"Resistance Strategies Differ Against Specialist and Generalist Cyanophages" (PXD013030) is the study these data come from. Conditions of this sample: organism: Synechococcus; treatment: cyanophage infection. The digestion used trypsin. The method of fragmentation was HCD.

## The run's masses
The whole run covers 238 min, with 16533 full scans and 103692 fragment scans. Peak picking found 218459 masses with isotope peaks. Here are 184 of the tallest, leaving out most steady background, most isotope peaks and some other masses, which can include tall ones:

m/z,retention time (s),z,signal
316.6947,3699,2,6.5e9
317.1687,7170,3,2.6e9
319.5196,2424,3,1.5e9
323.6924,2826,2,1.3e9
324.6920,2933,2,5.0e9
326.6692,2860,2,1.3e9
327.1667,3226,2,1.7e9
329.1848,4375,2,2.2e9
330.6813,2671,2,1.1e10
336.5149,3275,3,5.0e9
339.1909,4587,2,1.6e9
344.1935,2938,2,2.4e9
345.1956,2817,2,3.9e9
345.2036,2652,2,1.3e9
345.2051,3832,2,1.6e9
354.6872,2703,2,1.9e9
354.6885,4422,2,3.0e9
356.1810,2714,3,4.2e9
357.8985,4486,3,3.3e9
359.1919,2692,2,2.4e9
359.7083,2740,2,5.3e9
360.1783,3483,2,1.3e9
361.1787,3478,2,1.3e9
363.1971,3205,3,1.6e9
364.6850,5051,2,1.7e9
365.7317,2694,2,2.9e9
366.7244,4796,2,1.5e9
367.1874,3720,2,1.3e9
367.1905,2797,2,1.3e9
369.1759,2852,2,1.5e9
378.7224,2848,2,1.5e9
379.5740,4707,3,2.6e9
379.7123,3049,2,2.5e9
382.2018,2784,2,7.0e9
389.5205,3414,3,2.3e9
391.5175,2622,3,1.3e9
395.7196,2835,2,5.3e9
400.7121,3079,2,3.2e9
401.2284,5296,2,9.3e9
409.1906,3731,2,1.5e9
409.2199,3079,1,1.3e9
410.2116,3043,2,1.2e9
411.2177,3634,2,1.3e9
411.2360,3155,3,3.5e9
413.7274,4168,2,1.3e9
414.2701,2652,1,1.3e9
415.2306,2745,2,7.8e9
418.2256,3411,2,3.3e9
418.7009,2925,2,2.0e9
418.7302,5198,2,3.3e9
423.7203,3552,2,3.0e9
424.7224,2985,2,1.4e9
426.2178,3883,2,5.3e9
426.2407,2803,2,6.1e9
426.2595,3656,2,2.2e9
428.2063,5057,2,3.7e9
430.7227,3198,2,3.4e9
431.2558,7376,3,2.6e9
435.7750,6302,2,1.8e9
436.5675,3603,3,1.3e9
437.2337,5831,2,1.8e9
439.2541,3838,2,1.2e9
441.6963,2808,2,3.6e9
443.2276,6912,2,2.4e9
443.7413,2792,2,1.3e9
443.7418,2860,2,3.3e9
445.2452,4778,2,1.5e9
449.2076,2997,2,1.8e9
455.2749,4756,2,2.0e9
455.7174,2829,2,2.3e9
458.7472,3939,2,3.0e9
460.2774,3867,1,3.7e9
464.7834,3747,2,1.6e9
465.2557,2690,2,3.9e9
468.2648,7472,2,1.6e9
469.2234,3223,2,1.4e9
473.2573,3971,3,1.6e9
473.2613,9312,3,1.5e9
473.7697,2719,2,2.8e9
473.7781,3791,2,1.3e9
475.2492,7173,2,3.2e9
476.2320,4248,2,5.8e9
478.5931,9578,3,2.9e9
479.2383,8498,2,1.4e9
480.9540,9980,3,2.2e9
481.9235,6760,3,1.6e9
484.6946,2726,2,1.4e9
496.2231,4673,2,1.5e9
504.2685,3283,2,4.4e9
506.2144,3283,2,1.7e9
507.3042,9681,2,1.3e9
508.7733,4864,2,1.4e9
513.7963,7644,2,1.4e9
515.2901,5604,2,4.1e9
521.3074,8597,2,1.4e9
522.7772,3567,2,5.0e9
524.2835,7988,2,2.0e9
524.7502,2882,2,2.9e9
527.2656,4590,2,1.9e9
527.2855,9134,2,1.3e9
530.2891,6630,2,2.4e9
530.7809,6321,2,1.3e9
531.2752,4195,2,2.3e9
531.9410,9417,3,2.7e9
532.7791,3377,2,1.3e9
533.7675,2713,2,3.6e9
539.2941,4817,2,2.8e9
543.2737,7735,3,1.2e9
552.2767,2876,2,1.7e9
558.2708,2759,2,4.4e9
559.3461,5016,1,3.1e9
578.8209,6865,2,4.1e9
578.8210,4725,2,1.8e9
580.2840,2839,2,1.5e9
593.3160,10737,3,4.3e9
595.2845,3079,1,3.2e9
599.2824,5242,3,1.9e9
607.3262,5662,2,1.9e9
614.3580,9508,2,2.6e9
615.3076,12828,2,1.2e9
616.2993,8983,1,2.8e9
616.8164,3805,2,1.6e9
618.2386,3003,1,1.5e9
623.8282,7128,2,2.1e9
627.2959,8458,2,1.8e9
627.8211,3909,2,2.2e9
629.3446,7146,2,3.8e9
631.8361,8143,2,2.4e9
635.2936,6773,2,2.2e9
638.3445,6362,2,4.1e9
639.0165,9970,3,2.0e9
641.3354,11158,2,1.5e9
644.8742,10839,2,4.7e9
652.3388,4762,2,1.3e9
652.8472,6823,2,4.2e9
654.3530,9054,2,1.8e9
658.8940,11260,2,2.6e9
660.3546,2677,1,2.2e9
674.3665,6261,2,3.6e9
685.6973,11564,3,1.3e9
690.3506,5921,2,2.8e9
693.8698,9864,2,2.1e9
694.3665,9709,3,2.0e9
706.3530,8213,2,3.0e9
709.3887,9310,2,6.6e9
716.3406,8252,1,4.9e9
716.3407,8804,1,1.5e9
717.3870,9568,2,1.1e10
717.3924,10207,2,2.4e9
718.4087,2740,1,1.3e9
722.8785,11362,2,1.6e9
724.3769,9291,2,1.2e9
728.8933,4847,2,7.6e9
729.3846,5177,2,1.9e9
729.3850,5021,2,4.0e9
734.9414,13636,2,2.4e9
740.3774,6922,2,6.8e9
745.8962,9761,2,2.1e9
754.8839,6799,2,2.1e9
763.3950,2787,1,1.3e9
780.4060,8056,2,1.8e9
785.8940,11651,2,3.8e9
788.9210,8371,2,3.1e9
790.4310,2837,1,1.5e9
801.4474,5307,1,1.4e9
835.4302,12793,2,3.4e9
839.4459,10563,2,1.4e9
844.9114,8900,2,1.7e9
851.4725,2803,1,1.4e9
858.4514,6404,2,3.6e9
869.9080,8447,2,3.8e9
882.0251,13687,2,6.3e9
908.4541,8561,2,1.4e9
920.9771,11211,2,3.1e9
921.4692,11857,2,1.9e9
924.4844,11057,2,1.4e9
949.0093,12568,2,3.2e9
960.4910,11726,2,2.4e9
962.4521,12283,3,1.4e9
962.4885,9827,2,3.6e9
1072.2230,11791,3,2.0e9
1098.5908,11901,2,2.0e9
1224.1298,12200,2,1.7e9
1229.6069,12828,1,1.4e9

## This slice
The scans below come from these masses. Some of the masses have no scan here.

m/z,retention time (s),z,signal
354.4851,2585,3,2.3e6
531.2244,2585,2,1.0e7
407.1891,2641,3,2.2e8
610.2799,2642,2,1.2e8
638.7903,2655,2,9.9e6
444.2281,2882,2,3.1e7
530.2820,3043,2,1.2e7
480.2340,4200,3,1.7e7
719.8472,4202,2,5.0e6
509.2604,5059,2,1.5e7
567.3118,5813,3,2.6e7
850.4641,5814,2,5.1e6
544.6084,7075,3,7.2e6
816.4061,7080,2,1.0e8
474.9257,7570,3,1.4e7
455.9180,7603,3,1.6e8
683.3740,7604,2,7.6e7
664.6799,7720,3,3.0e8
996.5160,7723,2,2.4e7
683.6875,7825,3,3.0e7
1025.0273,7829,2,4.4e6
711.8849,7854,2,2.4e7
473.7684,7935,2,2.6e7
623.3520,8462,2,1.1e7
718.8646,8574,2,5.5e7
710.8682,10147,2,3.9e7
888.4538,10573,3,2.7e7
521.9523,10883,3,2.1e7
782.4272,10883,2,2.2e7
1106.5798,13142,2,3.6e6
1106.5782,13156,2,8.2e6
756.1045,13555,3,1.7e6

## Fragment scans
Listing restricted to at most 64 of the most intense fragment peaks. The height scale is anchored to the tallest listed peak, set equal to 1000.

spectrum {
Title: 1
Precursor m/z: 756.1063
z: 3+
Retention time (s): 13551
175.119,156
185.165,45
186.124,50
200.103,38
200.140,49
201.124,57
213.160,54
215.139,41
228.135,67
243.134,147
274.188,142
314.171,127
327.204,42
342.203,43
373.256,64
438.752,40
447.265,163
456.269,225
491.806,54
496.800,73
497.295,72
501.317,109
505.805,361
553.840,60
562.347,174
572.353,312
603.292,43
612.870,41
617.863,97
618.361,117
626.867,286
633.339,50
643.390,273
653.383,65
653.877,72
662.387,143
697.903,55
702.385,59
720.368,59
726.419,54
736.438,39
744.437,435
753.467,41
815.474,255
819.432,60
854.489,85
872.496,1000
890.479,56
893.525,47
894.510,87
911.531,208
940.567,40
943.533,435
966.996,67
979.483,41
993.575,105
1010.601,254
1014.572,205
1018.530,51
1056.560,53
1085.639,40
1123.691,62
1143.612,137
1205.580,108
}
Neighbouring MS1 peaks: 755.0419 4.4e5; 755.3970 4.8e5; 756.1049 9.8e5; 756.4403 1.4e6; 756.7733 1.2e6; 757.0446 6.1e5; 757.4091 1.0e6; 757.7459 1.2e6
What each peak is: 175.119 -> y1 | 185.165 -> internal-VL-CO | 200.103 -> internal-AQ | 200.140 -> a2 | 201.124 -> internal-LS | 213.160 -> internal-VL | 215.139 -> internal-LE-CO | 228.135 -> b2 | 243.134 -> internal-LE | 274.188 -> y2 | 314.171 -> internal-LEA | 327.204 -> internal-QVV | 342.203 -> internal-VLE | 373.256 -> y3 | 447.265 -> b8-H2O^2+ | 456.269 -> b8^2+ | 496.800 -> b9-H2O^2+ | 497.295 -> b9-NH3^2+ | 501.317 -> y4 | 505.805 -> b9^2+ | 562.347 -> b10^2+ | 572.353 -> y5 | 617.863 -> b11-H2O^2+ | 618.361 -> b11-H2O^2+ M+1 | 626.867 -> b11^2+ | 643.390 -> y6 | 653.383 -> b12-H2O^2+ | 653.877 -> b12-NH3^2+ | 662.387 -> b12^2+ | 697.903 -> b13^2+ | 726.419 -> b14^2+ | 736.438 -> b6-NH3 | 744.437 -> y7 | 753.467 -> b6 | 815.474 -> y8 | 854.489 -> y9-H2O | 872.496 -> y9 | 893.525 -> b8-H2O | 894.510 -> b8-NH3 | 911.531 -> b8 | 943.533 -> y10 | 993.575 -> b9-NH3 | 1010.601 -> b9 | 1014.572 -> y11 | 1123.691 -> b10 | 1143.612 -> y12
First choice: QVLK(cam)NLSAVLEAAGATAAQVVR (confidence 65%)

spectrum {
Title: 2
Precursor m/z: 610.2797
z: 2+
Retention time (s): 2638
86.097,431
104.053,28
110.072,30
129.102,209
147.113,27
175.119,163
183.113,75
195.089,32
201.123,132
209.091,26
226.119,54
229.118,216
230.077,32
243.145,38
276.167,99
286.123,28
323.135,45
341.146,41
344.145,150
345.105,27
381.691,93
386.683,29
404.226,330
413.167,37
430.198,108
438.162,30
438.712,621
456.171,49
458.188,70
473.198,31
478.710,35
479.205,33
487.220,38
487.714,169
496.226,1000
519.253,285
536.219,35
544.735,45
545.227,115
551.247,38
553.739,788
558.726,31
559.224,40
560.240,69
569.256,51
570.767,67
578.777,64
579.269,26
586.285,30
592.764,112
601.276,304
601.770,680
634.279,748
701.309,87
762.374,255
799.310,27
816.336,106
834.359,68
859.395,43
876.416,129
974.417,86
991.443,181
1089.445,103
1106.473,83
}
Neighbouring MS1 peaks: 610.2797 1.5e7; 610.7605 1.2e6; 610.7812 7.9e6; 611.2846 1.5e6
What each peak is: 86.097 -> imm. L/I | 175.119 -> y1 | 201.123 -> a2 | 229.118 -> b2 | 230.077 -> internal-DN | 243.145 -> internal-NK | 276.167 -> y2 | 344.145 -> b3 | 345.105 -> internal-DDN | 381.691 -> y6^2+ | 404.226 -> y3 | 430.198 -> y7-NH3^2+ | 438.712 -> y7^2+ | 458.188 -> b4 | 473.198 -> internal-DDNK | 487.220 -> y8-H2O^2+ | 487.714 -> y8-NH3^2+ | 496.226 -> y8^2+ | 519.253 -> y4 | 544.735 -> y9-H2O^2+ | 545.227 -> y9-NH3^2+ | 553.739 -> y9^2+ | 569.256 -> b5-NH3 | 586.285 -> b5 | 601.276 -> precursor-H2O^2+ | 601.770 -> precursor-NH3^2+ | 634.279 -> y5 | 701.309 -> b6 | 762.374 -> y6 | 799.310 -> b7-NH3 | 816.336 -> b7 | 859.395 -> y7-NH3 | 876.416 -> y7 | 974.417 -> y8-NH3 | 991.443 -> y8 | 1089.445 -> y9-NH3 | 1106.473 -> y9
First choice: LDDNKDDQTR (confidence 99%)

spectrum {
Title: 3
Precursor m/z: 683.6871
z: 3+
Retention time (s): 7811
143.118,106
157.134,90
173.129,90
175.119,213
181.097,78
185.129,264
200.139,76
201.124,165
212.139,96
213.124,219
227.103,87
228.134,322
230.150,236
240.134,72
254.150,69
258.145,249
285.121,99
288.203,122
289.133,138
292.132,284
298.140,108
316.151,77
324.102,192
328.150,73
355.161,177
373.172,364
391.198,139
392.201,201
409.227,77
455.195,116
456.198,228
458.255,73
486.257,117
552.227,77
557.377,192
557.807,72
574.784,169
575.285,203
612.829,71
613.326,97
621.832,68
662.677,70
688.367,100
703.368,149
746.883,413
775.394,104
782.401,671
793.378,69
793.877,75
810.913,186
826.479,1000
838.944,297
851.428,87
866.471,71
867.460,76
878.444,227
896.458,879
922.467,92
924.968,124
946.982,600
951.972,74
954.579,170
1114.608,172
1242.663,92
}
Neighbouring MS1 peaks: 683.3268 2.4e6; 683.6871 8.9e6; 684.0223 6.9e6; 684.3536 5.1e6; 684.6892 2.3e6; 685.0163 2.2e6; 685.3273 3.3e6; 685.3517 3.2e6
What each peak is: 157.134 -> internal-IA-CO | 175.119 -> y1 | 185.129 -> internal-IA | 230.150 -> a2 | 240.134 -> b2-H2O | 258.145 -> b2 | 288.203 -> y2 | 289.133 -> internal-C(cam)K | 355.161 -> b3-H2O | 373.172 -> b3 | 486.257 -> b4 | 557.377 -> y5 | 557.807 -> y10^2+ | 612.829 -> y11-H2O^2+ | 613.326 -> y11-NH3^2+ | 621.832 -> y11^2+ | 703.368 -> y12^2+ | 746.883 -> y13^2+ | 782.401 -> y14^2+ | 826.479 -> y8 | 838.944 -> y15^2+ | 896.458 -> y16^2+ | 946.982 -> y17^2+ | 954.579 -> y9 | 1114.608 -> y10 | 1242.663 -> y11
First choice: (cam)-VTDIASYQC(cam)KPGDVVAIR (confidence 80%)

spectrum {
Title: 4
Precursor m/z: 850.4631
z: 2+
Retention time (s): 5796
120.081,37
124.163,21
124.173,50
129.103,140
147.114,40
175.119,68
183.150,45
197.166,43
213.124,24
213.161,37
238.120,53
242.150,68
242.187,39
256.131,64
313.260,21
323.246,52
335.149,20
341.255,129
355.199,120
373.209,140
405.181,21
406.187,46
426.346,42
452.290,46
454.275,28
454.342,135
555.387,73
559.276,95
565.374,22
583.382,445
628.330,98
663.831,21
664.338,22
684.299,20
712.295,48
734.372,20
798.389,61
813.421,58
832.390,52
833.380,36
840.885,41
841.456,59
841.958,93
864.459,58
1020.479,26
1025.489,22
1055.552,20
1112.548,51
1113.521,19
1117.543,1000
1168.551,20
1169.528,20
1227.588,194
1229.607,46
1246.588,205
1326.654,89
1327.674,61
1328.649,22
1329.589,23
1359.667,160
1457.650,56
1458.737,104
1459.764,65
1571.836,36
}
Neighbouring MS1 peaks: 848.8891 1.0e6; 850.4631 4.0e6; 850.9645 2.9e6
What each peak is: 175.119 -> y1 | 213.161 -> internal-LV | 238.120 -> internal-PGT-H2O | 242.187 -> b2 | 256.131 -> internal-PGT | 313.260 -> a3 | 323.246 -> b3-H2O | 335.149 -> y2 | 341.255 -> b3 | 406.187 -> y3 | 426.346 -> a4 | 454.342 -> b4 | 555.387 -> a5 | 559.276 -> y10^2+ | 565.374 -> b5-H2O | 583.382 -> b5 | 734.372 -> y6 | 841.456 -> precursor-H2O^2+ | 841.958 -> precursor-NH3^2+ | 1020.479 -> y9 | 1117.543 -> y10 | 1246.588 -> y11 | 1359.667 -> y12 | 1458.737 -> y13 | 1571.836 -> y14
First choice: KLVLEPGTQQTVAC(cam)R (confidence 99%)
Probably mixed in: ATTVVDGLEGQPASPEK (2+, m/z 849.93): 147.114 -> y1 | 373.209 -> b4 | 628.330 -> y6 | 1227.588 -> y12 | 1326.654 -> b14

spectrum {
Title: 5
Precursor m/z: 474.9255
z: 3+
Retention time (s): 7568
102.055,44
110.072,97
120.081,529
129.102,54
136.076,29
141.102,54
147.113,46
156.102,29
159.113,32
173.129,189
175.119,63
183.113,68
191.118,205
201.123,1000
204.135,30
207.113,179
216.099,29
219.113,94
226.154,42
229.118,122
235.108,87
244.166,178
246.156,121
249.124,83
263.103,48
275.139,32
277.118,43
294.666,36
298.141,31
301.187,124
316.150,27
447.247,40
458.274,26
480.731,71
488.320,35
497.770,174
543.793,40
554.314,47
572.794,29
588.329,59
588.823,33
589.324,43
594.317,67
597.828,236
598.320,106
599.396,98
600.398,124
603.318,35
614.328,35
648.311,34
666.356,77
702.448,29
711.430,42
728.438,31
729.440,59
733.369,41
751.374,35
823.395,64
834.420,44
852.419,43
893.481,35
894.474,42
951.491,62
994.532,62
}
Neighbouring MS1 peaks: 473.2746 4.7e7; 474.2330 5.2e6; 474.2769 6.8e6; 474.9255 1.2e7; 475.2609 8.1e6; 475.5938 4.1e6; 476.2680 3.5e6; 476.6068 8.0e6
What each peak is: 102.055 -> imm. E | 110.072 -> imm. H | 129.102 -> y1-H2O | 147.113 -> y1 | 201.123 -> a2 | 216.099 -> internal-TN | 226.154 -> y2-H2O | 229.118 -> b2 | 244.166 -> y2 | 298.141 -> b3-H2O | 316.150 -> b3 | 447.247 -> y7^2+ | 497.770 -> y8^2+ | 554.314 -> y9^2+ | 588.823 -> y10-H2O^2+ | 589.324 -> y10-H2O^2+ M+1 | 597.828 -> y10^2+ | 666.356 -> y5 | 893.481 -> y7 | 951.491 -> b8 | 994.532 -> y8
First choice: DLSLTNIH(cam)EVPK (confidence 65%) or DLSLTNIHE(cam)VPK (confidence 10%)
The fragments leave the site open.

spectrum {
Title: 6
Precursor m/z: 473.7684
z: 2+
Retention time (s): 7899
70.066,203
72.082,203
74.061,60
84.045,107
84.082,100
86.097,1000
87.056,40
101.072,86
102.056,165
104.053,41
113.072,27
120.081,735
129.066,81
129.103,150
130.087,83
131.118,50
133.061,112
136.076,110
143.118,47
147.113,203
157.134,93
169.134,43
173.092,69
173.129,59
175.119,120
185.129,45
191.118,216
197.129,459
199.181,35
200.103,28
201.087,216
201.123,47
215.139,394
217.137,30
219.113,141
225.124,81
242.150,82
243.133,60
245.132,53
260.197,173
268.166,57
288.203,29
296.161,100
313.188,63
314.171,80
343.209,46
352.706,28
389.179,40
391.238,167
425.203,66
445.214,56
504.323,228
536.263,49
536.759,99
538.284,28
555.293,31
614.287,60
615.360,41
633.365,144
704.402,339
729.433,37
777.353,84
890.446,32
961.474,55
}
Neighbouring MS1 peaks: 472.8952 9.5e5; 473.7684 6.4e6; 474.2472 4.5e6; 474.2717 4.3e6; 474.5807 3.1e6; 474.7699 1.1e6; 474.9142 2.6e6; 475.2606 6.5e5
What each peak is: 84.045 -> imm. E-H2O | 84.082 -> imm. K-NH3 | 86.097 -> imm. L/I | 102.056 -> a1 | 104.053 -> imm. M | 129.103 -> y1-H2O | 130.087 -> y1-NH3 | 147.113 -> y1 | 157.134 -> internal-IA-CO | 173.092 -> internal-AE-CO | 185.129 -> internal-IA | 201.087 -> internal-AE | 215.139 -> a2 | 217.137 -> internal-IM-CO | 225.124 -> b2-H2O | 243.133 -> b2 | 245.132 -> internal-IM | 260.197 -> y2 | 296.161 -> b3-H2O | 314.171 -> b3 | 352.706 -> y6^2+ | 391.238 -> y3 | 425.203 -> b4-H2O | 445.214 -> internal-AEIM | 504.323 -> y4 | 538.284 -> b5-H2O | 615.360 -> y5-H2O | 633.365 -> y5 | 704.402 -> y6
First choice: EIAEIMLK (confidence 99%)

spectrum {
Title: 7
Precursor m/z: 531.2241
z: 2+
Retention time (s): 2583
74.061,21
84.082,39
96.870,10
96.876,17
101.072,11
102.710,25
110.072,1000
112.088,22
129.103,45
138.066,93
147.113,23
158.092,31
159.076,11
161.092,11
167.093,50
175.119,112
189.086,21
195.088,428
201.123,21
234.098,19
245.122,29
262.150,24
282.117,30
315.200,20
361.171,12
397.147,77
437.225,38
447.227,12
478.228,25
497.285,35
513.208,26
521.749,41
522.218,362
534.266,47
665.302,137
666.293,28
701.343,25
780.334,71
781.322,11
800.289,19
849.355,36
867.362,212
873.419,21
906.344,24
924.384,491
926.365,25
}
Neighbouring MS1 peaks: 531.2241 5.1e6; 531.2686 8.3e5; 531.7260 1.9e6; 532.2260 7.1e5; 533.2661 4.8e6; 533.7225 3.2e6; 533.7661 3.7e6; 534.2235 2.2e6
What each peak is: 110.072 -> imm. H | 112.088 -> imm. R-NH3 | 158.092 -> y1-NH3 | 159.076 -> internal-AS | 167.093 -> a2 | 175.119 -> y1 | 195.088 -> b2 | 245.122 -> y2-NH3 | 262.150 -> y2 | 282.117 -> b3 | 397.147 -> b4 | 447.227 -> y4 | 522.218 -> precursor-H2O^2+ | 534.266 -> y5 | 665.302 -> y6 | 780.334 -> y7 | 800.289 -> b8 | 849.355 -> y8-H2O | 867.362 -> y8 | 924.384 -> y9
First choice: HGSDMSNASR (confidence 99%)

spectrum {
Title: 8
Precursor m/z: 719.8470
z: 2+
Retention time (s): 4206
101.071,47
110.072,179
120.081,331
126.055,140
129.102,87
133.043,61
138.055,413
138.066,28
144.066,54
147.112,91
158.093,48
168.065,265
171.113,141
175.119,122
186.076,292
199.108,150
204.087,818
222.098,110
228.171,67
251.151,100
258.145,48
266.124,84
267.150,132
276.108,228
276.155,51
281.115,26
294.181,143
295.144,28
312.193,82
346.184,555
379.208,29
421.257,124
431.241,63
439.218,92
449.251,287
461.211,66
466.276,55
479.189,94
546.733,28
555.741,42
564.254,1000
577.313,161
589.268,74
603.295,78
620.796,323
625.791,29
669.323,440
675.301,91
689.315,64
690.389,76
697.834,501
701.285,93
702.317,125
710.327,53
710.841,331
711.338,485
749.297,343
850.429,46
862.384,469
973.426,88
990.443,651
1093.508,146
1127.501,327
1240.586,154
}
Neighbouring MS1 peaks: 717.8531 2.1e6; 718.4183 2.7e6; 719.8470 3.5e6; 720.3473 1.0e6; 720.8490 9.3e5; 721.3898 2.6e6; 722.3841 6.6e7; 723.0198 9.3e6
What each peak is: 101.071 -> imm. Q | 110.072 -> imm. H | 133.043 -> imm. C(cam) | 158.093 -> y1-NH3 | 171.113 -> a2 | 175.119 -> y1 | 199.108 -> b2 | 251.151 -> internal-LH | 266.124 -> internal-HQ | 294.181 -> b3-H2O | 312.193 -> b3 | 346.184 -> y4 | 379.208 -> internal-LHQ | 421.257 -> a4 | 431.241 -> b4-H2O | 449.251 -> b4 | 461.211 -> y5 | 555.741 -> y10-NH3^2+ | 564.254 -> y10^2+ | 577.313 -> b5 | 589.268 -> y6 | 620.796 -> y11^2+ | 669.323 -> y12^2+ | 690.389 -> b6 | 710.841 -> precursor-H2O^2+ | 711.338 -> precursor-NH3^2+ | 749.297 -> y7 | 850.429 -> b7 | 862.384 -> y8 | 990.443 -> y9 | 1093.508 -> b9 | 1127.501 -> y10 | 1240.586 -> y11
First choice: TPLHQLC(cam)QDGGGR (confidence 99%)

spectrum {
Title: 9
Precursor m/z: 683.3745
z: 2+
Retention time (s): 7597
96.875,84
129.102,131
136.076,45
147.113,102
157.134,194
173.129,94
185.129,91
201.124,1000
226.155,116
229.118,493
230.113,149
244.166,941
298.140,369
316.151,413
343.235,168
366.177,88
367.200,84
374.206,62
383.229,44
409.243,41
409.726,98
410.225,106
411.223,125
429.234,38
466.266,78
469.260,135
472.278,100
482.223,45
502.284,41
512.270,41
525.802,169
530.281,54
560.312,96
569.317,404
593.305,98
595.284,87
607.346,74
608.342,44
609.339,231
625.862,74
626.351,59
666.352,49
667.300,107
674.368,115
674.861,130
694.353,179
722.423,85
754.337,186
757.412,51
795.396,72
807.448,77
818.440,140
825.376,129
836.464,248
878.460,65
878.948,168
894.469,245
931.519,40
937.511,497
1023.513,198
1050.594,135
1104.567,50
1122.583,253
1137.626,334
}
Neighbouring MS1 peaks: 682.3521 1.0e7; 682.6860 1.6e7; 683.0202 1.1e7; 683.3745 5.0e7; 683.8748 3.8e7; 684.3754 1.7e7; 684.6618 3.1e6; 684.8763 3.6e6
What each peak is: 129.102 -> y1-H2O | 147.113 -> y1 | 201.124 -> a2 | 226.155 -> y2-H2O | 229.118 -> b2 | 244.166 -> y2 | 298.140 -> b3-H2O | 316.151 -> b3 | 343.235 -> y3 | 366.177 -> internal-HEV | 409.726 -> y7-H2O^2+ | 410.225 -> y7-NH3^2+ | 411.223 -> b4-H2O | 429.234 -> b4 | 469.260 -> y8^2+ | 472.278 -> y4 | 512.270 -> b5-H2O | 525.802 -> y9^2+ | 530.281 -> b5 | 560.312 -> y10-H2O^2+ | 569.317 -> y10^2+ | 609.339 -> y5 | 625.862 -> y11^2+ | 674.368 -> precursor-H2O^2+ | 674.861 -> precursor-NH3^2+ | 722.423 -> y6 | 757.412 -> b7 | 836.464 -> y7 | 894.469 -> b8 | 937.511 -> y8 | 1023.513 -> b9 | 1050.594 -> y9 | 1104.567 -> b10-H2O | 1122.583 -> b10 | 1137.626 -> y10
First choice: DLSLTNIHEVPK (confidence 99%)

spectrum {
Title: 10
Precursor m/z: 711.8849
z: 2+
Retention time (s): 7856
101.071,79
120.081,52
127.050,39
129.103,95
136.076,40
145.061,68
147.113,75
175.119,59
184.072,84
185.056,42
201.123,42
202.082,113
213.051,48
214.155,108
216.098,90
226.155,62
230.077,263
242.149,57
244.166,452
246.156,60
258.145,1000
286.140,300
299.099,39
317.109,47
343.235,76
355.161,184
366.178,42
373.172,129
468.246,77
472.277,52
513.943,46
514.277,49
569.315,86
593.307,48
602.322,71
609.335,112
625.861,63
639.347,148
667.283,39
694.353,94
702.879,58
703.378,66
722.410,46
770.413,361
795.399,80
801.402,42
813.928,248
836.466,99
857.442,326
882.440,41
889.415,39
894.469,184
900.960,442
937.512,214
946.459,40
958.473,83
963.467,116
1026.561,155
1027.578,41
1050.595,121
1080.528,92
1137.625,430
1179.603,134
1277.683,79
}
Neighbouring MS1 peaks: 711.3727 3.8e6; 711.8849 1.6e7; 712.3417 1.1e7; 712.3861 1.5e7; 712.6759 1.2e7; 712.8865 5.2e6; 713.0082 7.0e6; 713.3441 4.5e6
What each peak is: 129.103 -> y1-H2O | 145.061 -> a1 | 147.113 -> y1 | 201.123 -> internal-LS | 216.098 -> internal-TN | 226.155 -> y2-H2O | 244.166 -> y2 | 258.145 -> a2 | 286.140 -> b2 | 343.235 -> y3 | 355.161 -> b3-H2O | 366.178 -> internal-HEV | 373.172 -> b3 | 468.246 -> b4-H2O | 472.277 -> y4 | 569.315 -> y10^2+ | 609.335 -> y5 | 625.861 -> y11^2+ | 702.879 -> precursor-H2O^2+ | 703.378 -> precursor-NH3^2+ | 836.466 -> y7 | 937.512 -> y8 | 1050.595 -> y9 | 1080.528 -> b9 | 1137.625 -> y10 | 1179.603 -> b10
First choice: D(cam)LSLTNIHEVPK (confidence 50%) or (cam)-DLSLTNIHEVPK (confidence 40%)
The fragments leave the site open.

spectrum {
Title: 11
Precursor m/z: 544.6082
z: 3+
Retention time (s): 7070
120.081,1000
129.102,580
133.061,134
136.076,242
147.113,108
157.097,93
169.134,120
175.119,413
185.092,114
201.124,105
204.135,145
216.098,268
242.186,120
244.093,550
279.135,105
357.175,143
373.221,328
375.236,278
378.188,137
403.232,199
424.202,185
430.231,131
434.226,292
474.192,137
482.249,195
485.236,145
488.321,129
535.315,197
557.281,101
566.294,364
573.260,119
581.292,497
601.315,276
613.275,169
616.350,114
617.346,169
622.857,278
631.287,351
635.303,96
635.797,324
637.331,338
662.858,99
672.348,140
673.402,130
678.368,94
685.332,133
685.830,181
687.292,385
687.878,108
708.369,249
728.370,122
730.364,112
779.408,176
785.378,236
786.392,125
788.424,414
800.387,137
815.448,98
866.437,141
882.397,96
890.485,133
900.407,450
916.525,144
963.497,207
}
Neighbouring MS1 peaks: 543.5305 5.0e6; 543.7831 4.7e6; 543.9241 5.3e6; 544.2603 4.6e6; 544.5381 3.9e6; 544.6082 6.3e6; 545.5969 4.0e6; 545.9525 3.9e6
What each peak is: 136.076 -> imm. Y | 175.119 -> y1 | 216.098 -> a2 | 244.093 -> b2 | 357.175 -> b3 | 403.232 -> y3 | 482.249 -> y9^2+ | 485.236 -> b4 | 566.294 -> y4 | 637.331 -> y5 | 708.369 -> y6 | 779.408 -> y7 | 866.437 -> y8 | 963.497 -> y9
First choice: DQIQPSPSAAAYVER (confidence 99%)

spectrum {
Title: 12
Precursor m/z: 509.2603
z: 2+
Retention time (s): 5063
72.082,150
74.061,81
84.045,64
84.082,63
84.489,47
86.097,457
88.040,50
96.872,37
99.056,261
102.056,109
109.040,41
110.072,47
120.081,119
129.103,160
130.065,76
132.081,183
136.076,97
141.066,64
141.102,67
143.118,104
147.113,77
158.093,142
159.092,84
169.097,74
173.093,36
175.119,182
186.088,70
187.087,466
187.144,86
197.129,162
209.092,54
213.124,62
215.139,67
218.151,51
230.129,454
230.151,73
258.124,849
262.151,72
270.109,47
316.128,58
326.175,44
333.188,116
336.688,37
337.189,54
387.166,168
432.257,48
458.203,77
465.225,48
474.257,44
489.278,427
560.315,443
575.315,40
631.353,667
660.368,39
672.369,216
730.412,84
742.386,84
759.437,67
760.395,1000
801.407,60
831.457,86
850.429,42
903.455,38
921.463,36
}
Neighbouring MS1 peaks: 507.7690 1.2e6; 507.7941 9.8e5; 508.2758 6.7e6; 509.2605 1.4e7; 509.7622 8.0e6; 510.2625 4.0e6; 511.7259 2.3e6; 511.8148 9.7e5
What each peak is: 72.082 -> imm. V | 84.045 -> imm. E-H2O | 102.056 -> imm. E | 158.093 -> y1-NH3 | 159.092 -> imm. W | 175.119 -> y1 | 230.129 -> a2 | 258.124 -> b2 | 262.151 -> y2 | 316.128 -> internal-WE | 333.188 -> y3 | 387.166 -> b3 | 432.257 -> y4 | 458.203 -> b4 | 465.225 -> y9-NH3^2+ | 489.278 -> y5 | 560.315 -> y6 | 631.353 -> y7 | 742.386 -> y8-H2O | 760.395 -> y8
First choice: AWEAAGVASR (confidence 99%)

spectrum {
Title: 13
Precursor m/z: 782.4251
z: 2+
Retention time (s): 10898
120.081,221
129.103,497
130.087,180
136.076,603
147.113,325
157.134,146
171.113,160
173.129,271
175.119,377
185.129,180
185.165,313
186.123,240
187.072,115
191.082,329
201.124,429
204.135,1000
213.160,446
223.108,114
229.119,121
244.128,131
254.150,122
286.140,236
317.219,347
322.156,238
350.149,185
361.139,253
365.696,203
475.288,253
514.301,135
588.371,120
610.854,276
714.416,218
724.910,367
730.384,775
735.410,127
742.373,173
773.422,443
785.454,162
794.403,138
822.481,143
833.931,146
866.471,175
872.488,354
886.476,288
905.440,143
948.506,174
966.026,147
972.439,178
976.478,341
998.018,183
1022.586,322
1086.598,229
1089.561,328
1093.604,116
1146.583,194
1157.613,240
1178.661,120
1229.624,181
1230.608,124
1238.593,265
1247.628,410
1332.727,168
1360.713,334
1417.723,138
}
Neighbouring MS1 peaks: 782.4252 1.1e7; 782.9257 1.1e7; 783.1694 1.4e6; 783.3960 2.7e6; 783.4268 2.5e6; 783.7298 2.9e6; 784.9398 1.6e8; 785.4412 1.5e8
What each peak is: 129.103 -> y1-H2O | 130.087 -> y1-NH3 | 136.076 -> imm. Y | 147.113 -> y1 | 157.134 -> internal-AL-CO | 171.113 -> internal-LG | 185.129 -> internal-AL | 186.123 -> y2-H2O | 201.124 -> a2 | 204.135 -> y2 | 229.119 -> b2 | 317.219 -> y3 | 475.288 -> y5 | 588.371 -> y6 | 610.854 -> y11^2+ | 724.910 -> y13^2+ | 742.373 -> b6 | 773.422 -> precursor-H2O^2+ | 822.481 -> y8 | 905.440 -> b7 | 976.478 -> b8 | 1089.561 -> b9 | 1146.583 -> b10 | 1229.624 -> b11-H2O | 1230.608 -> b11-NH3 | 1247.628 -> b11 | 1360.713 -> b12 | 1417.723 -> b13
First choice: DLDRIEYALGTIGK (confidence 99%)

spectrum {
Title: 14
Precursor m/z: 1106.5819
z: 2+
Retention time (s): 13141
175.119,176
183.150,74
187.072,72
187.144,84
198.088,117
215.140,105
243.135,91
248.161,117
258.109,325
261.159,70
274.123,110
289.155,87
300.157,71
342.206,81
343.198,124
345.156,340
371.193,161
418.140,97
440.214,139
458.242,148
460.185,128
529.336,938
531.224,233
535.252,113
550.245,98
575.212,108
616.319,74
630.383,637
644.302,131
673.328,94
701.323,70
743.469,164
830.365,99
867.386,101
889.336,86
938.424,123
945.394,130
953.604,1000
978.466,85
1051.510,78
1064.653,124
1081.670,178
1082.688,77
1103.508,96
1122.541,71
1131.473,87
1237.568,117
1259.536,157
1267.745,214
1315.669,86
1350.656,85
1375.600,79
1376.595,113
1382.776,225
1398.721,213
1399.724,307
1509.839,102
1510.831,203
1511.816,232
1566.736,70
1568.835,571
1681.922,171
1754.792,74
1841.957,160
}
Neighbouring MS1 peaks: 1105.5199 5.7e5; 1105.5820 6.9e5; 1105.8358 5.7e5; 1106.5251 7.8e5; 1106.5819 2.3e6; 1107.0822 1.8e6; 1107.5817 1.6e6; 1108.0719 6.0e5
What each peak is: 187.072 -> b2 | 187.144 -> internal-LT-CO | 215.140 -> internal-LT | 248.161 -> y2 | 258.109 -> b3 | 274.123 -> internal-IC(cam) | 300.157 -> internal-DAI | 343.198 -> a4 | 371.193 -> b4 | 458.242 -> internal-AIC(cam)L | 460.185 -> internal-DAIC(cam) | 529.336 -> y5 | 531.224 -> b5 | 630.383 -> y6 | 644.302 -> b6 | 701.323 -> b7 | 743.469 -> y7 | 830.365 -> b8 | 945.394 -> b9 | 953.604 -> y9 | 1081.670 -> y10 | 1131.473 -> b10 | 1259.536 -> b11 | 1267.745 -> y11 | 1382.776 -> y12 | 1511.816 -> y13 | 1568.835 -> y14 | 1681.922 -> y15 | 1841.957 -> y16
First choice: ADAIC(cam)LGEDWQPLLTPALTK (confidence 90%)

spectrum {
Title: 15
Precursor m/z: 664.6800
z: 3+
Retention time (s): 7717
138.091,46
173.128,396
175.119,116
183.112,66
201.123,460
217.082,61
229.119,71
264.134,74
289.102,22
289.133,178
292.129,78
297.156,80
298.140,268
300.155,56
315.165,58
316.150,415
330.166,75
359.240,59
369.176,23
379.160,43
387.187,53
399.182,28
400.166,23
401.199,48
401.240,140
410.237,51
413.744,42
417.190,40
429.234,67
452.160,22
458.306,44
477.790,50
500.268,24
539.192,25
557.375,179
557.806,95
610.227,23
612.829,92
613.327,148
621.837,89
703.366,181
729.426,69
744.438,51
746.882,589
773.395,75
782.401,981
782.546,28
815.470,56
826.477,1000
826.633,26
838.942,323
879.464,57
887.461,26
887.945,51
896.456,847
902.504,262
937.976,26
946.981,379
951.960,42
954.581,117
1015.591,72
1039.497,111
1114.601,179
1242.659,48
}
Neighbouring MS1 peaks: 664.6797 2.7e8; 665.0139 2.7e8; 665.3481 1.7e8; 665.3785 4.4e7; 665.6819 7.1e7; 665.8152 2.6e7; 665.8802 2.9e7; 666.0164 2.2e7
What each peak is: 173.128 -> a2 | 175.119 -> y1 | 183.112 -> b2-H2O | 201.123 -> b2 | 217.082 -> internal-TD | 229.119 -> internal-DI | 264.134 -> internal-YQ-CO | 289.133 -> internal-C(cam)K | 292.129 -> internal-YQ | 298.140 -> b3-H2O | 300.155 -> internal-DIA | 316.150 -> b3 | 330.166 -> internal-TDI | 359.240 -> y3 | 369.176 -> internal-PGDV | 379.160 -> internal-SYQ | 387.187 -> internal-DIAS | 401.240 -> a4 | 413.744 -> y8^2+ | 417.190 -> internal-QC(cam)K | 429.234 -> b4 | 452.160 -> internal-YQC(cam) | 458.306 -> y4 | 477.790 -> y9^2+ | 500.268 -> b5 | 539.192 -> internal-SYQC(cam) | 557.375 -> y5 | 557.806 -> y10^2+ | 612.829 -> y11-H2O^2+ | 613.327 -> y11-NH3^2+ | 621.837 -> y11^2+ | 703.366 -> y12^2+ | 729.426 -> y7 | 746.882 -> y13^2+ | 773.395 -> y14-H2O^2+ | 782.401 -> y14^2+ | 826.477 -> y8 | 838.942 -> y15^2+ | 887.945 -> y16-NH3^2+ | 896.456 -> y16^2+ | 937.976 -> y17-H2O^2+ | 946.981 -> y17^2+ | 954.581 -> y9 | 1114.601 -> y10 | 1242.659 -> y11
First choice: VTDIASYQC(cam)KPGDVVAIR (confidence 99%)

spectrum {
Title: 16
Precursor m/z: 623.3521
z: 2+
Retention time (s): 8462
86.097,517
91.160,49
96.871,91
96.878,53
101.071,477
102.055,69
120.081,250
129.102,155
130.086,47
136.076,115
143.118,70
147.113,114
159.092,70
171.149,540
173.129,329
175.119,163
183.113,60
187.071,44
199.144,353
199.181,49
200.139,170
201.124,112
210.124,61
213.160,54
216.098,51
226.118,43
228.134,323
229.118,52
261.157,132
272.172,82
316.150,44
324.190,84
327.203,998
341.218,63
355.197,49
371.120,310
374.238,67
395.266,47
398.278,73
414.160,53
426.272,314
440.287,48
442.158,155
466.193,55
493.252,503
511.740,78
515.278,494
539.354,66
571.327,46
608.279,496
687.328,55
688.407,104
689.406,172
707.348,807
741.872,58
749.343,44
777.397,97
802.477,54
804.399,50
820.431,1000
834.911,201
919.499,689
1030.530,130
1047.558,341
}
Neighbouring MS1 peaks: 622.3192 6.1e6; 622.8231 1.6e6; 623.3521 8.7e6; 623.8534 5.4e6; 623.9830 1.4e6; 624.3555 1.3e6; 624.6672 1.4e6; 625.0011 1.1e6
What each peak is: 86.097 -> imm. L/I | 101.071 -> imm. Q | 120.081 -> imm. F | 171.149 -> a2 | 175.119 -> y1 | 199.144 -> b2 | 200.139 -> internal-VQ-CO | 213.160 -> internal-VI | 228.134 -> internal-VQ | 327.203 -> b3 | 341.218 -> internal-QVI | 398.278 -> a4 | 426.272 -> b4 | 440.287 -> internal-VQVI | 493.252 -> y4 | 539.354 -> b5 | 608.279 -> y5 | 707.348 -> y6 | 820.431 -> y7 | 919.499 -> y8 | 1030.530 -> y9-NH3 | 1047.558 -> y9
First choice: VVQVIVN(deam)GFNR (confidence 99%)

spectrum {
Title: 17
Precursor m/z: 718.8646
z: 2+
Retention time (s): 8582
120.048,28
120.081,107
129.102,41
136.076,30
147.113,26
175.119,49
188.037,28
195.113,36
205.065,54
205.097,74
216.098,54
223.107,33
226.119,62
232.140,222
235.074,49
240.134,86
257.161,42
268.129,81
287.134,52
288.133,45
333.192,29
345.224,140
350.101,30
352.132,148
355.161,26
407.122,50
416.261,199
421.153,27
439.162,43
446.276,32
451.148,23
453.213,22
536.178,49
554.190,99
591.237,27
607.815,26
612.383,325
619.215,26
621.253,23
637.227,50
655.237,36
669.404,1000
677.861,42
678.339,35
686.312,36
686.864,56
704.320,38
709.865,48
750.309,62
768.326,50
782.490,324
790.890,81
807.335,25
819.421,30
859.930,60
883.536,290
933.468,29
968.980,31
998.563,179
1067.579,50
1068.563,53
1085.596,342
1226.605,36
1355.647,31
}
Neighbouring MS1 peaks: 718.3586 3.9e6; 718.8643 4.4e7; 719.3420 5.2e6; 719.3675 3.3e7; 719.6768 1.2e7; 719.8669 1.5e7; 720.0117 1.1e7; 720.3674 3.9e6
What each peak is: 120.081 -> imm. F | 175.119 -> y1 | 205.065 -> internal-GM(ox) | 205.097 -> b2 | 232.140 -> y2 | 235.074 -> internal-M(ox)S | 288.133 -> b3-CH4SO | 345.224 -> y3 | 350.101 -> internal-M(ox)SD | 352.132 -> b3 | 407.122 -> internal-GM(ox)SD | 416.261 -> y4 | 421.153 -> b4-H2O | 439.162 -> b4 | 451.148 -> internal-M(ox)SDT | 536.178 -> b5-H2O | 554.190 -> b5 | 591.237 -> b6-CH4SO | 607.815 -> y12-H2O^2+ | 612.383 -> y6 | 637.227 -> b6-H2O | 655.237 -> b6 | 669.404 -> y7 | 686.864 -> precursor-CH4SO^2+ | 704.320 -> b7-CH4SO | 750.309 -> b7-H2O | 768.326 -> b7 | 782.490 -> y8 | 807.335 -> b8-H2O | 883.536 -> y9 | 998.563 -> y10 | 1067.579 -> y11-H2O | 1068.563 -> y11-NH3 | 1085.596 -> y11
First choice: FGM(ox)SDTLGPVALGR (confidence 99%)

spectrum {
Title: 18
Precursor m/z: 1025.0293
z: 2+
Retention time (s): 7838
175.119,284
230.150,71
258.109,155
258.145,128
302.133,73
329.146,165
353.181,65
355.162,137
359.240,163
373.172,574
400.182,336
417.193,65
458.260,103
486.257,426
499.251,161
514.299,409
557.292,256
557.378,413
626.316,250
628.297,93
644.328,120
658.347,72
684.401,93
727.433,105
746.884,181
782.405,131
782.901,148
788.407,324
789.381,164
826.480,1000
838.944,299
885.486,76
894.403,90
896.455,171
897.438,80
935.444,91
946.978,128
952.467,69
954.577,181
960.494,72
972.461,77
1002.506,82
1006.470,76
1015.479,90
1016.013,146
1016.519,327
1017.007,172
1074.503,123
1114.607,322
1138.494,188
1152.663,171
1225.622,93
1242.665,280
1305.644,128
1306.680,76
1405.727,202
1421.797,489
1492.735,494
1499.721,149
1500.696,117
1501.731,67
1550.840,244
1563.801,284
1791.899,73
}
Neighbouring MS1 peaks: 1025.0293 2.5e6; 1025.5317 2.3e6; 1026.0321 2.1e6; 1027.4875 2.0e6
Against scan 15, the neutral mass is about 57.03 Da heavier. Shared peaks include that scan's y9, y10, y11, y13^2+, y14^2+, y15^2+, y16^2+ and y17^2+. Shifted by that mass: scan 15's b2 to 258.145, b3 to 373.172, b4 to 486.257, b5 to 557.292.
What each peak is: 175.119 -> y1 | 230.150 -> a2 | 258.145 -> b2 | 355.162 -> b3-H2O | 359.240 -> y3 | 373.172 -> b3 | 417.193 -> internal-QC(cam)K | 458.260 -> a4 | 486.257 -> b4 | 557.292 -> b5 | 557.378 -> y5 | 626.316 -> b6-H2O | 644.328 -> b6 | 746.884 -> y13^2+ | 782.405 -> y14^2+ | 782.901 -> y14^2+ M+1 | 789.381 -> b7-H2O | 826.480 -> y8 | 838.944 -> y15^2+ | 896.455 -> y16^2+ | 935.444 -> b8 | 946.978 -> y17^2+ | 954.577 -> y9 | 1016.013 -> precursor-H2O^2+ | 1016.519 -> precursor-NH3^2+ | 1114.607 -> y10 | 1225.622 -> y11-NH3 | 1242.665 -> y11 | 1405.727 -> y12 | 1563.801 -> y14 | 1791.899 -> y16
First choice: (cam)-VTDIASYQC(cam)KPGDVVAIR (confidence 85%)

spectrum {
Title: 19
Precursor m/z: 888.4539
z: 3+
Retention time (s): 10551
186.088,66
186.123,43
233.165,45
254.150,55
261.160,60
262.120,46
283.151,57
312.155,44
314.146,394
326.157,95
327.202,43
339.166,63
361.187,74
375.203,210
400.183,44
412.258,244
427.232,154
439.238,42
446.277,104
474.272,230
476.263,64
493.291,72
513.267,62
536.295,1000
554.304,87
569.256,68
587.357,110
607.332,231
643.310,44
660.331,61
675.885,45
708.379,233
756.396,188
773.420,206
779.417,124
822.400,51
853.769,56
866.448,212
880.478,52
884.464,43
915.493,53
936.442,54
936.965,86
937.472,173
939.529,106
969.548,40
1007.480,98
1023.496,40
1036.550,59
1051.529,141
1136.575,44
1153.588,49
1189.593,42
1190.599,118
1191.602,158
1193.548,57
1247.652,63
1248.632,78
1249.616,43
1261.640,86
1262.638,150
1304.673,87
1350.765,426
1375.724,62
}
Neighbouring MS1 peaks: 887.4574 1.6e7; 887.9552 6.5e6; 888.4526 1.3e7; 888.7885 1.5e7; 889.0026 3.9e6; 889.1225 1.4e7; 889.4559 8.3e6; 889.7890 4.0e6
What each peak is: none
First choice: no confident match

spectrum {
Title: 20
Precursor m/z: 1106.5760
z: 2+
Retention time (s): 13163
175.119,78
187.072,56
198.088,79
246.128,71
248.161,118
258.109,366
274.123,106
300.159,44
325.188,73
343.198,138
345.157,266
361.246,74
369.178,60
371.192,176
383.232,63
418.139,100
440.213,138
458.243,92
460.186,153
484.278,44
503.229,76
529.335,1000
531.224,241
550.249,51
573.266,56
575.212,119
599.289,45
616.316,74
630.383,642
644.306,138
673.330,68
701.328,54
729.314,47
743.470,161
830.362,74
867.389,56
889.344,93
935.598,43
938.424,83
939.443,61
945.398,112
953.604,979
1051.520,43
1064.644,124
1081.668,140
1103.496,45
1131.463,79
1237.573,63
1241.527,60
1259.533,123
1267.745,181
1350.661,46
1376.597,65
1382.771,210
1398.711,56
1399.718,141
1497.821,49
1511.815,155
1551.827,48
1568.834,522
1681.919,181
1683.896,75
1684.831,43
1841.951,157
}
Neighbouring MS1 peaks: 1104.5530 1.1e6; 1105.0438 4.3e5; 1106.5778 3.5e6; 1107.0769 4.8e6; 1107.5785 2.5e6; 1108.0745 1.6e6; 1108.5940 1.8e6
The same precursor as scan 14 and at about the same time. Recurring here: that scan's y9, y10, y11, y12, y13, y14, y15 and y16.
What each peak is: 187.072 -> b2 | 246.128 -> internal-IC(cam)-CO | 248.161 -> y2 | 258.109 -> b3 | 274.123 -> internal-IC(cam) | 343.198 -> a4 | 345.157 -> internal-AIC(cam) | 361.246 -> y3 | 371.192 -> b4 | 383.232 -> internal-LTPA | 458.243 -> internal-AIC(cam)L | 460.186 -> internal-DAIC(cam) | 503.229 -> a5 | 529.335 -> y5 | 531.224 -> b5 | 616.316 -> a6 | 630.383 -> y6 | 644.306 -> b6 | 673.330 -> a7 | 701.328 -> b7 | 743.470 -> y7 | 935.598 -> y9-H2O | 945.398 -> b9 | 953.604 -> y9 | 1064.644 -> y10-NH3 | 1081.668 -> y10 | 1241.527 -> b11-H2O | 1259.533 -> b11 | 1267.745 -> y11 | 1382.771 -> y12 | 1511.815 -> y13 | 1568.834 -> y14 | 1681.919 -> y15 | 1841.951 -> y16
First choice: ADAIC(cam)LGEDWQPLLTPALTK (confidence 99%)

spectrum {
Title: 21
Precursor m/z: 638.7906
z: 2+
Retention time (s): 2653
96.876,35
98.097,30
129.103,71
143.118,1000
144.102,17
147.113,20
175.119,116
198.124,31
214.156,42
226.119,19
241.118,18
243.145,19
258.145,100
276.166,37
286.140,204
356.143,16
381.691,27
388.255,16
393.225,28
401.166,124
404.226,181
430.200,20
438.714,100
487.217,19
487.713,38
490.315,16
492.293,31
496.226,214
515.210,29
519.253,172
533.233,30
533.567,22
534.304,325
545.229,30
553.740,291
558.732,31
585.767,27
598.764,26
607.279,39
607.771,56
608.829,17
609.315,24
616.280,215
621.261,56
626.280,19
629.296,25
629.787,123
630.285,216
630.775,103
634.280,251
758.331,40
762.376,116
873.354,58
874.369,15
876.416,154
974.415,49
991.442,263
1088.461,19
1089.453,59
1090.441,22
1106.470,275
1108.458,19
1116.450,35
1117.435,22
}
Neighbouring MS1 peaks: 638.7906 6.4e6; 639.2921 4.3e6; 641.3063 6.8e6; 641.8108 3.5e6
Compared with scan 2, the neutral mass is about 57.02 Da heavier. The peaks in common include that scan's y6, y6^2+, y7, y7^2+, y8, y8^2+, y9 and y9^2+. Moved by the same mass: scan 2's b2 to 286.140, b3 to 401.166, b4 to 515.210, b6 to 758.331, b7 to 873.354.
What each peak is: 143.118 -> a1 | 175.119 -> y1 | 243.145 -> internal-NK | 258.145 -> a2 | 276.166 -> y2 | 286.140 -> b2 | 381.691 -> y6^2+ | 401.166 -> b3 | 404.226 -> y3 | 430.200 -> y7-NH3^2+ | 438.714 -> y7^2+ | 487.217 -> y8-H2O^2+ | 487.713 -> y8-NH3^2+ | 496.226 -> y8^2+ | 515.210 -> b4 | 519.253 -> y4 | 545.229 -> y9-NH3^2+ | 553.740 -> y9^2+ | 626.280 -> b5-NH3 | 629.787 -> precursor-H2O^2+ | 630.285 -> precursor-NH3^2+ | 634.280 -> y5 | 758.331 -> b6 | 762.376 -> y6 | 873.354 -> b7 | 876.416 -> y7 | 974.415 -> y8-NH3 | 991.442 -> y8 | 1088.461 -> y9-H2O | 1089.453 -> y9-NH3 | 1106.470 -> y9
First choice: (cam)-LDDNKDDQTR (confidence 75%)

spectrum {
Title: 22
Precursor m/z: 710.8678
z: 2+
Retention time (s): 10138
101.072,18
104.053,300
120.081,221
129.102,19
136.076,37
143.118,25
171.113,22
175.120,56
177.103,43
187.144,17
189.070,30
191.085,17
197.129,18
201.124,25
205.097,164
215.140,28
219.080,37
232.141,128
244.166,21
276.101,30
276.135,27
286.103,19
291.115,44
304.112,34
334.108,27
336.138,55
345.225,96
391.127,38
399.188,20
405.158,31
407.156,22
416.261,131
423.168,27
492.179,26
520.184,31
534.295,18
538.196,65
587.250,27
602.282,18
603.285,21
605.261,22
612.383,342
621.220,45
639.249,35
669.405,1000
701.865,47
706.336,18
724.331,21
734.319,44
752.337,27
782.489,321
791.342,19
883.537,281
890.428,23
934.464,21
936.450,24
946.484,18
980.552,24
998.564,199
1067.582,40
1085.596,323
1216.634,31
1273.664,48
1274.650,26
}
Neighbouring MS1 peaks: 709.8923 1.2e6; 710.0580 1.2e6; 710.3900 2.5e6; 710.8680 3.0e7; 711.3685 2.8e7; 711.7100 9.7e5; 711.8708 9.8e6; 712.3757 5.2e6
Compared with scan 17, this peptide measures about 15.99 Da lighter. Recurring here: that scan's y3, y4, y6, y7, y8, y9, y10 and y11. Shifted by that mass: that scan's b3 to 336.138, b4 to 423.168, b5 to 538.196, b6 to 639.249.
What each peak is: 104.053 -> imm. M | 120.081 -> imm. F | 143.118 -> internal-LG-CO | 171.113 -> internal-LG | 175.120 -> y1 | 177.103 -> a2 | 187.144 -> internal-TL-CO | 189.070 -> internal-GM | 191.085 -> internal-MS-CO | 197.129 -> internal-PV | 205.097 -> b2 | 215.140 -> internal-TL | 219.080 -> internal-MS | 232.141 -> y2 | 276.101 -> internal-GMS | 286.103 -> internal-SDT-H2O | 304.112 -> internal-SDT | 334.108 -> internal-MSD | 336.138 -> b3 | 345.225 -> y3 | 391.127 -> internal-GMSD | 405.158 -> b4-H2O | 416.261 -> y4 | 423.168 -> b4 | 520.184 -> b5-H2O | 534.295 -> y11-H2O^2+ | 538.196 -> b5 | 612.383 -> y6 | 639.249 -> b6 | 669.405 -> y7 | 701.865 -> precursor-H2O^2+ | 734.319 -> b7-H2O | 782.489 -> y8 | 791.342 -> b8-H2O | 883.537 -> y9 | 980.552 -> y10-H2O | 998.564 -> y10 | 1067.582 -> y11-H2O | 1085.596 -> y11 | 1216.634 -> y12 | 1273.664 -> y13
First choice: FGMSDTLGPVALGR (confidence 99%)

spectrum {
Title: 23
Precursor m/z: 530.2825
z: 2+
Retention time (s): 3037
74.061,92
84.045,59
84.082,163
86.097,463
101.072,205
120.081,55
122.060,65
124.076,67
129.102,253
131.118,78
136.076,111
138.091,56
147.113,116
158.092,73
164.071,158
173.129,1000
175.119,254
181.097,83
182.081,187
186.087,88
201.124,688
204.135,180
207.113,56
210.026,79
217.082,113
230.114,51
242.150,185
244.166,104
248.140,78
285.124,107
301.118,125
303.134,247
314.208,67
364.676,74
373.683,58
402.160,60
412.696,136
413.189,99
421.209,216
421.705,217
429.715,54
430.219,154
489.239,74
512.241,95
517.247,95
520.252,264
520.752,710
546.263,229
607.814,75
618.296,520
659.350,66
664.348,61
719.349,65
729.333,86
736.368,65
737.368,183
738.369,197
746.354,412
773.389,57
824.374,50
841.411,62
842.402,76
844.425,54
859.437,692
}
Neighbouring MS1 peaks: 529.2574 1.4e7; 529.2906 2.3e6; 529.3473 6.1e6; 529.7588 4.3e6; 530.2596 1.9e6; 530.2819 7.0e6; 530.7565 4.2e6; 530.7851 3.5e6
What each peak is: 74.061 -> a1 | 84.045 -> imm. Q-NH3 | 86.097 -> imm. L/I | 101.072 -> imm. Q | 158.092 -> y1-NH3 | 173.129 -> a2 | 175.119 -> y1 | 201.124 -> b2 | 230.114 -> internal-QT | 242.150 -> internal-LQ | 314.208 -> b3 | 364.676 -> y6-H2O^2+ | 373.683 -> y6^2+ | 421.705 -> y7-NH3^2+ | 430.219 -> y7^2+ | 517.247 -> y4 | 618.296 -> y5 | 729.333 -> y6-NH3 | 746.354 -> y6 | 859.437 -> y7
First choice: TVLQTNNNR (confidence 99%)
Probably mixed in: TDANIGEGQR (2+, m/z 530.76): 217.082 -> b2 | 402.160 -> b4 | 489.239 -> y4 | 546.263 -> y5 | 659.350 -> y6 | 773.389 -> y7 | 844.425 -> y8

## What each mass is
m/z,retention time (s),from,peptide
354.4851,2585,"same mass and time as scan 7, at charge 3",HGSDMSNASR
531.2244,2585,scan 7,HGSDMSNASR
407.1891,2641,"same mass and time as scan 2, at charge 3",LDDNKDDQTR
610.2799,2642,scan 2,LDDNKDDQTR
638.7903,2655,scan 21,(cam)-LDDNKDDQTR (uncertain)
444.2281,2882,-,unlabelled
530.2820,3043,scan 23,TVLQTNNNR
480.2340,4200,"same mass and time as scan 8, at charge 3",TPLHQLC(cam)QDGGGR
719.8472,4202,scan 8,TPLHQLC(cam)QDGGGR
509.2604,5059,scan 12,AWEAAGVASR
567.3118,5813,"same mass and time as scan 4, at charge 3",KLVLEPGTQQTVAC(cam)R
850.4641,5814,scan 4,KLVLEPGTQQTVAC(cam)R
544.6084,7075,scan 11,DQIQPSPSAAAYVER
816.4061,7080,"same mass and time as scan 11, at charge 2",DQIQPSPSAAAYVER
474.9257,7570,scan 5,DLSLTNIH(cam)EVPK (uncertain)
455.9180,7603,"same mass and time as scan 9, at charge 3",DLSLTNIHEVPK
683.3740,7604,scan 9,DLSLTNIHEVPK
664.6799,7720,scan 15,VTDIASYQC(cam)KPGDVVAIR
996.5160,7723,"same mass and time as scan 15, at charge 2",VTDIASYQC(cam)KPGDVVAIR
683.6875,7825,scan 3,(cam)-VTDIASYQC(cam)KPGDVVAIR (uncertain)
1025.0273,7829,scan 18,(cam)-VTDIASYQC(cam)KPGDVVAIR
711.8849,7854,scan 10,D(cam)LSLTNIHEVPK (site uncertain)
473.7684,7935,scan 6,EIAEIMLK
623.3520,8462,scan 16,VVQVIVN(deam)GFNR
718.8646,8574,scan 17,FGM(ox)SDTLGPVALGR
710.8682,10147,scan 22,FGMSDTLGPVALGR
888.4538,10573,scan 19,unlabelled
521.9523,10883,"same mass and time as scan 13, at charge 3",DLDRIEYALGTIGK
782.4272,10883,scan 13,DLDRIEYALGTIGK
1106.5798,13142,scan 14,ADAIC(cam)LGEDWQPLLTPALTK
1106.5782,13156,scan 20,ADAIC(cam)LGEDWQPLLTPALTK
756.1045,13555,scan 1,QVLK(cam)NLSAVLEAAGATAAQVVR (uncertain)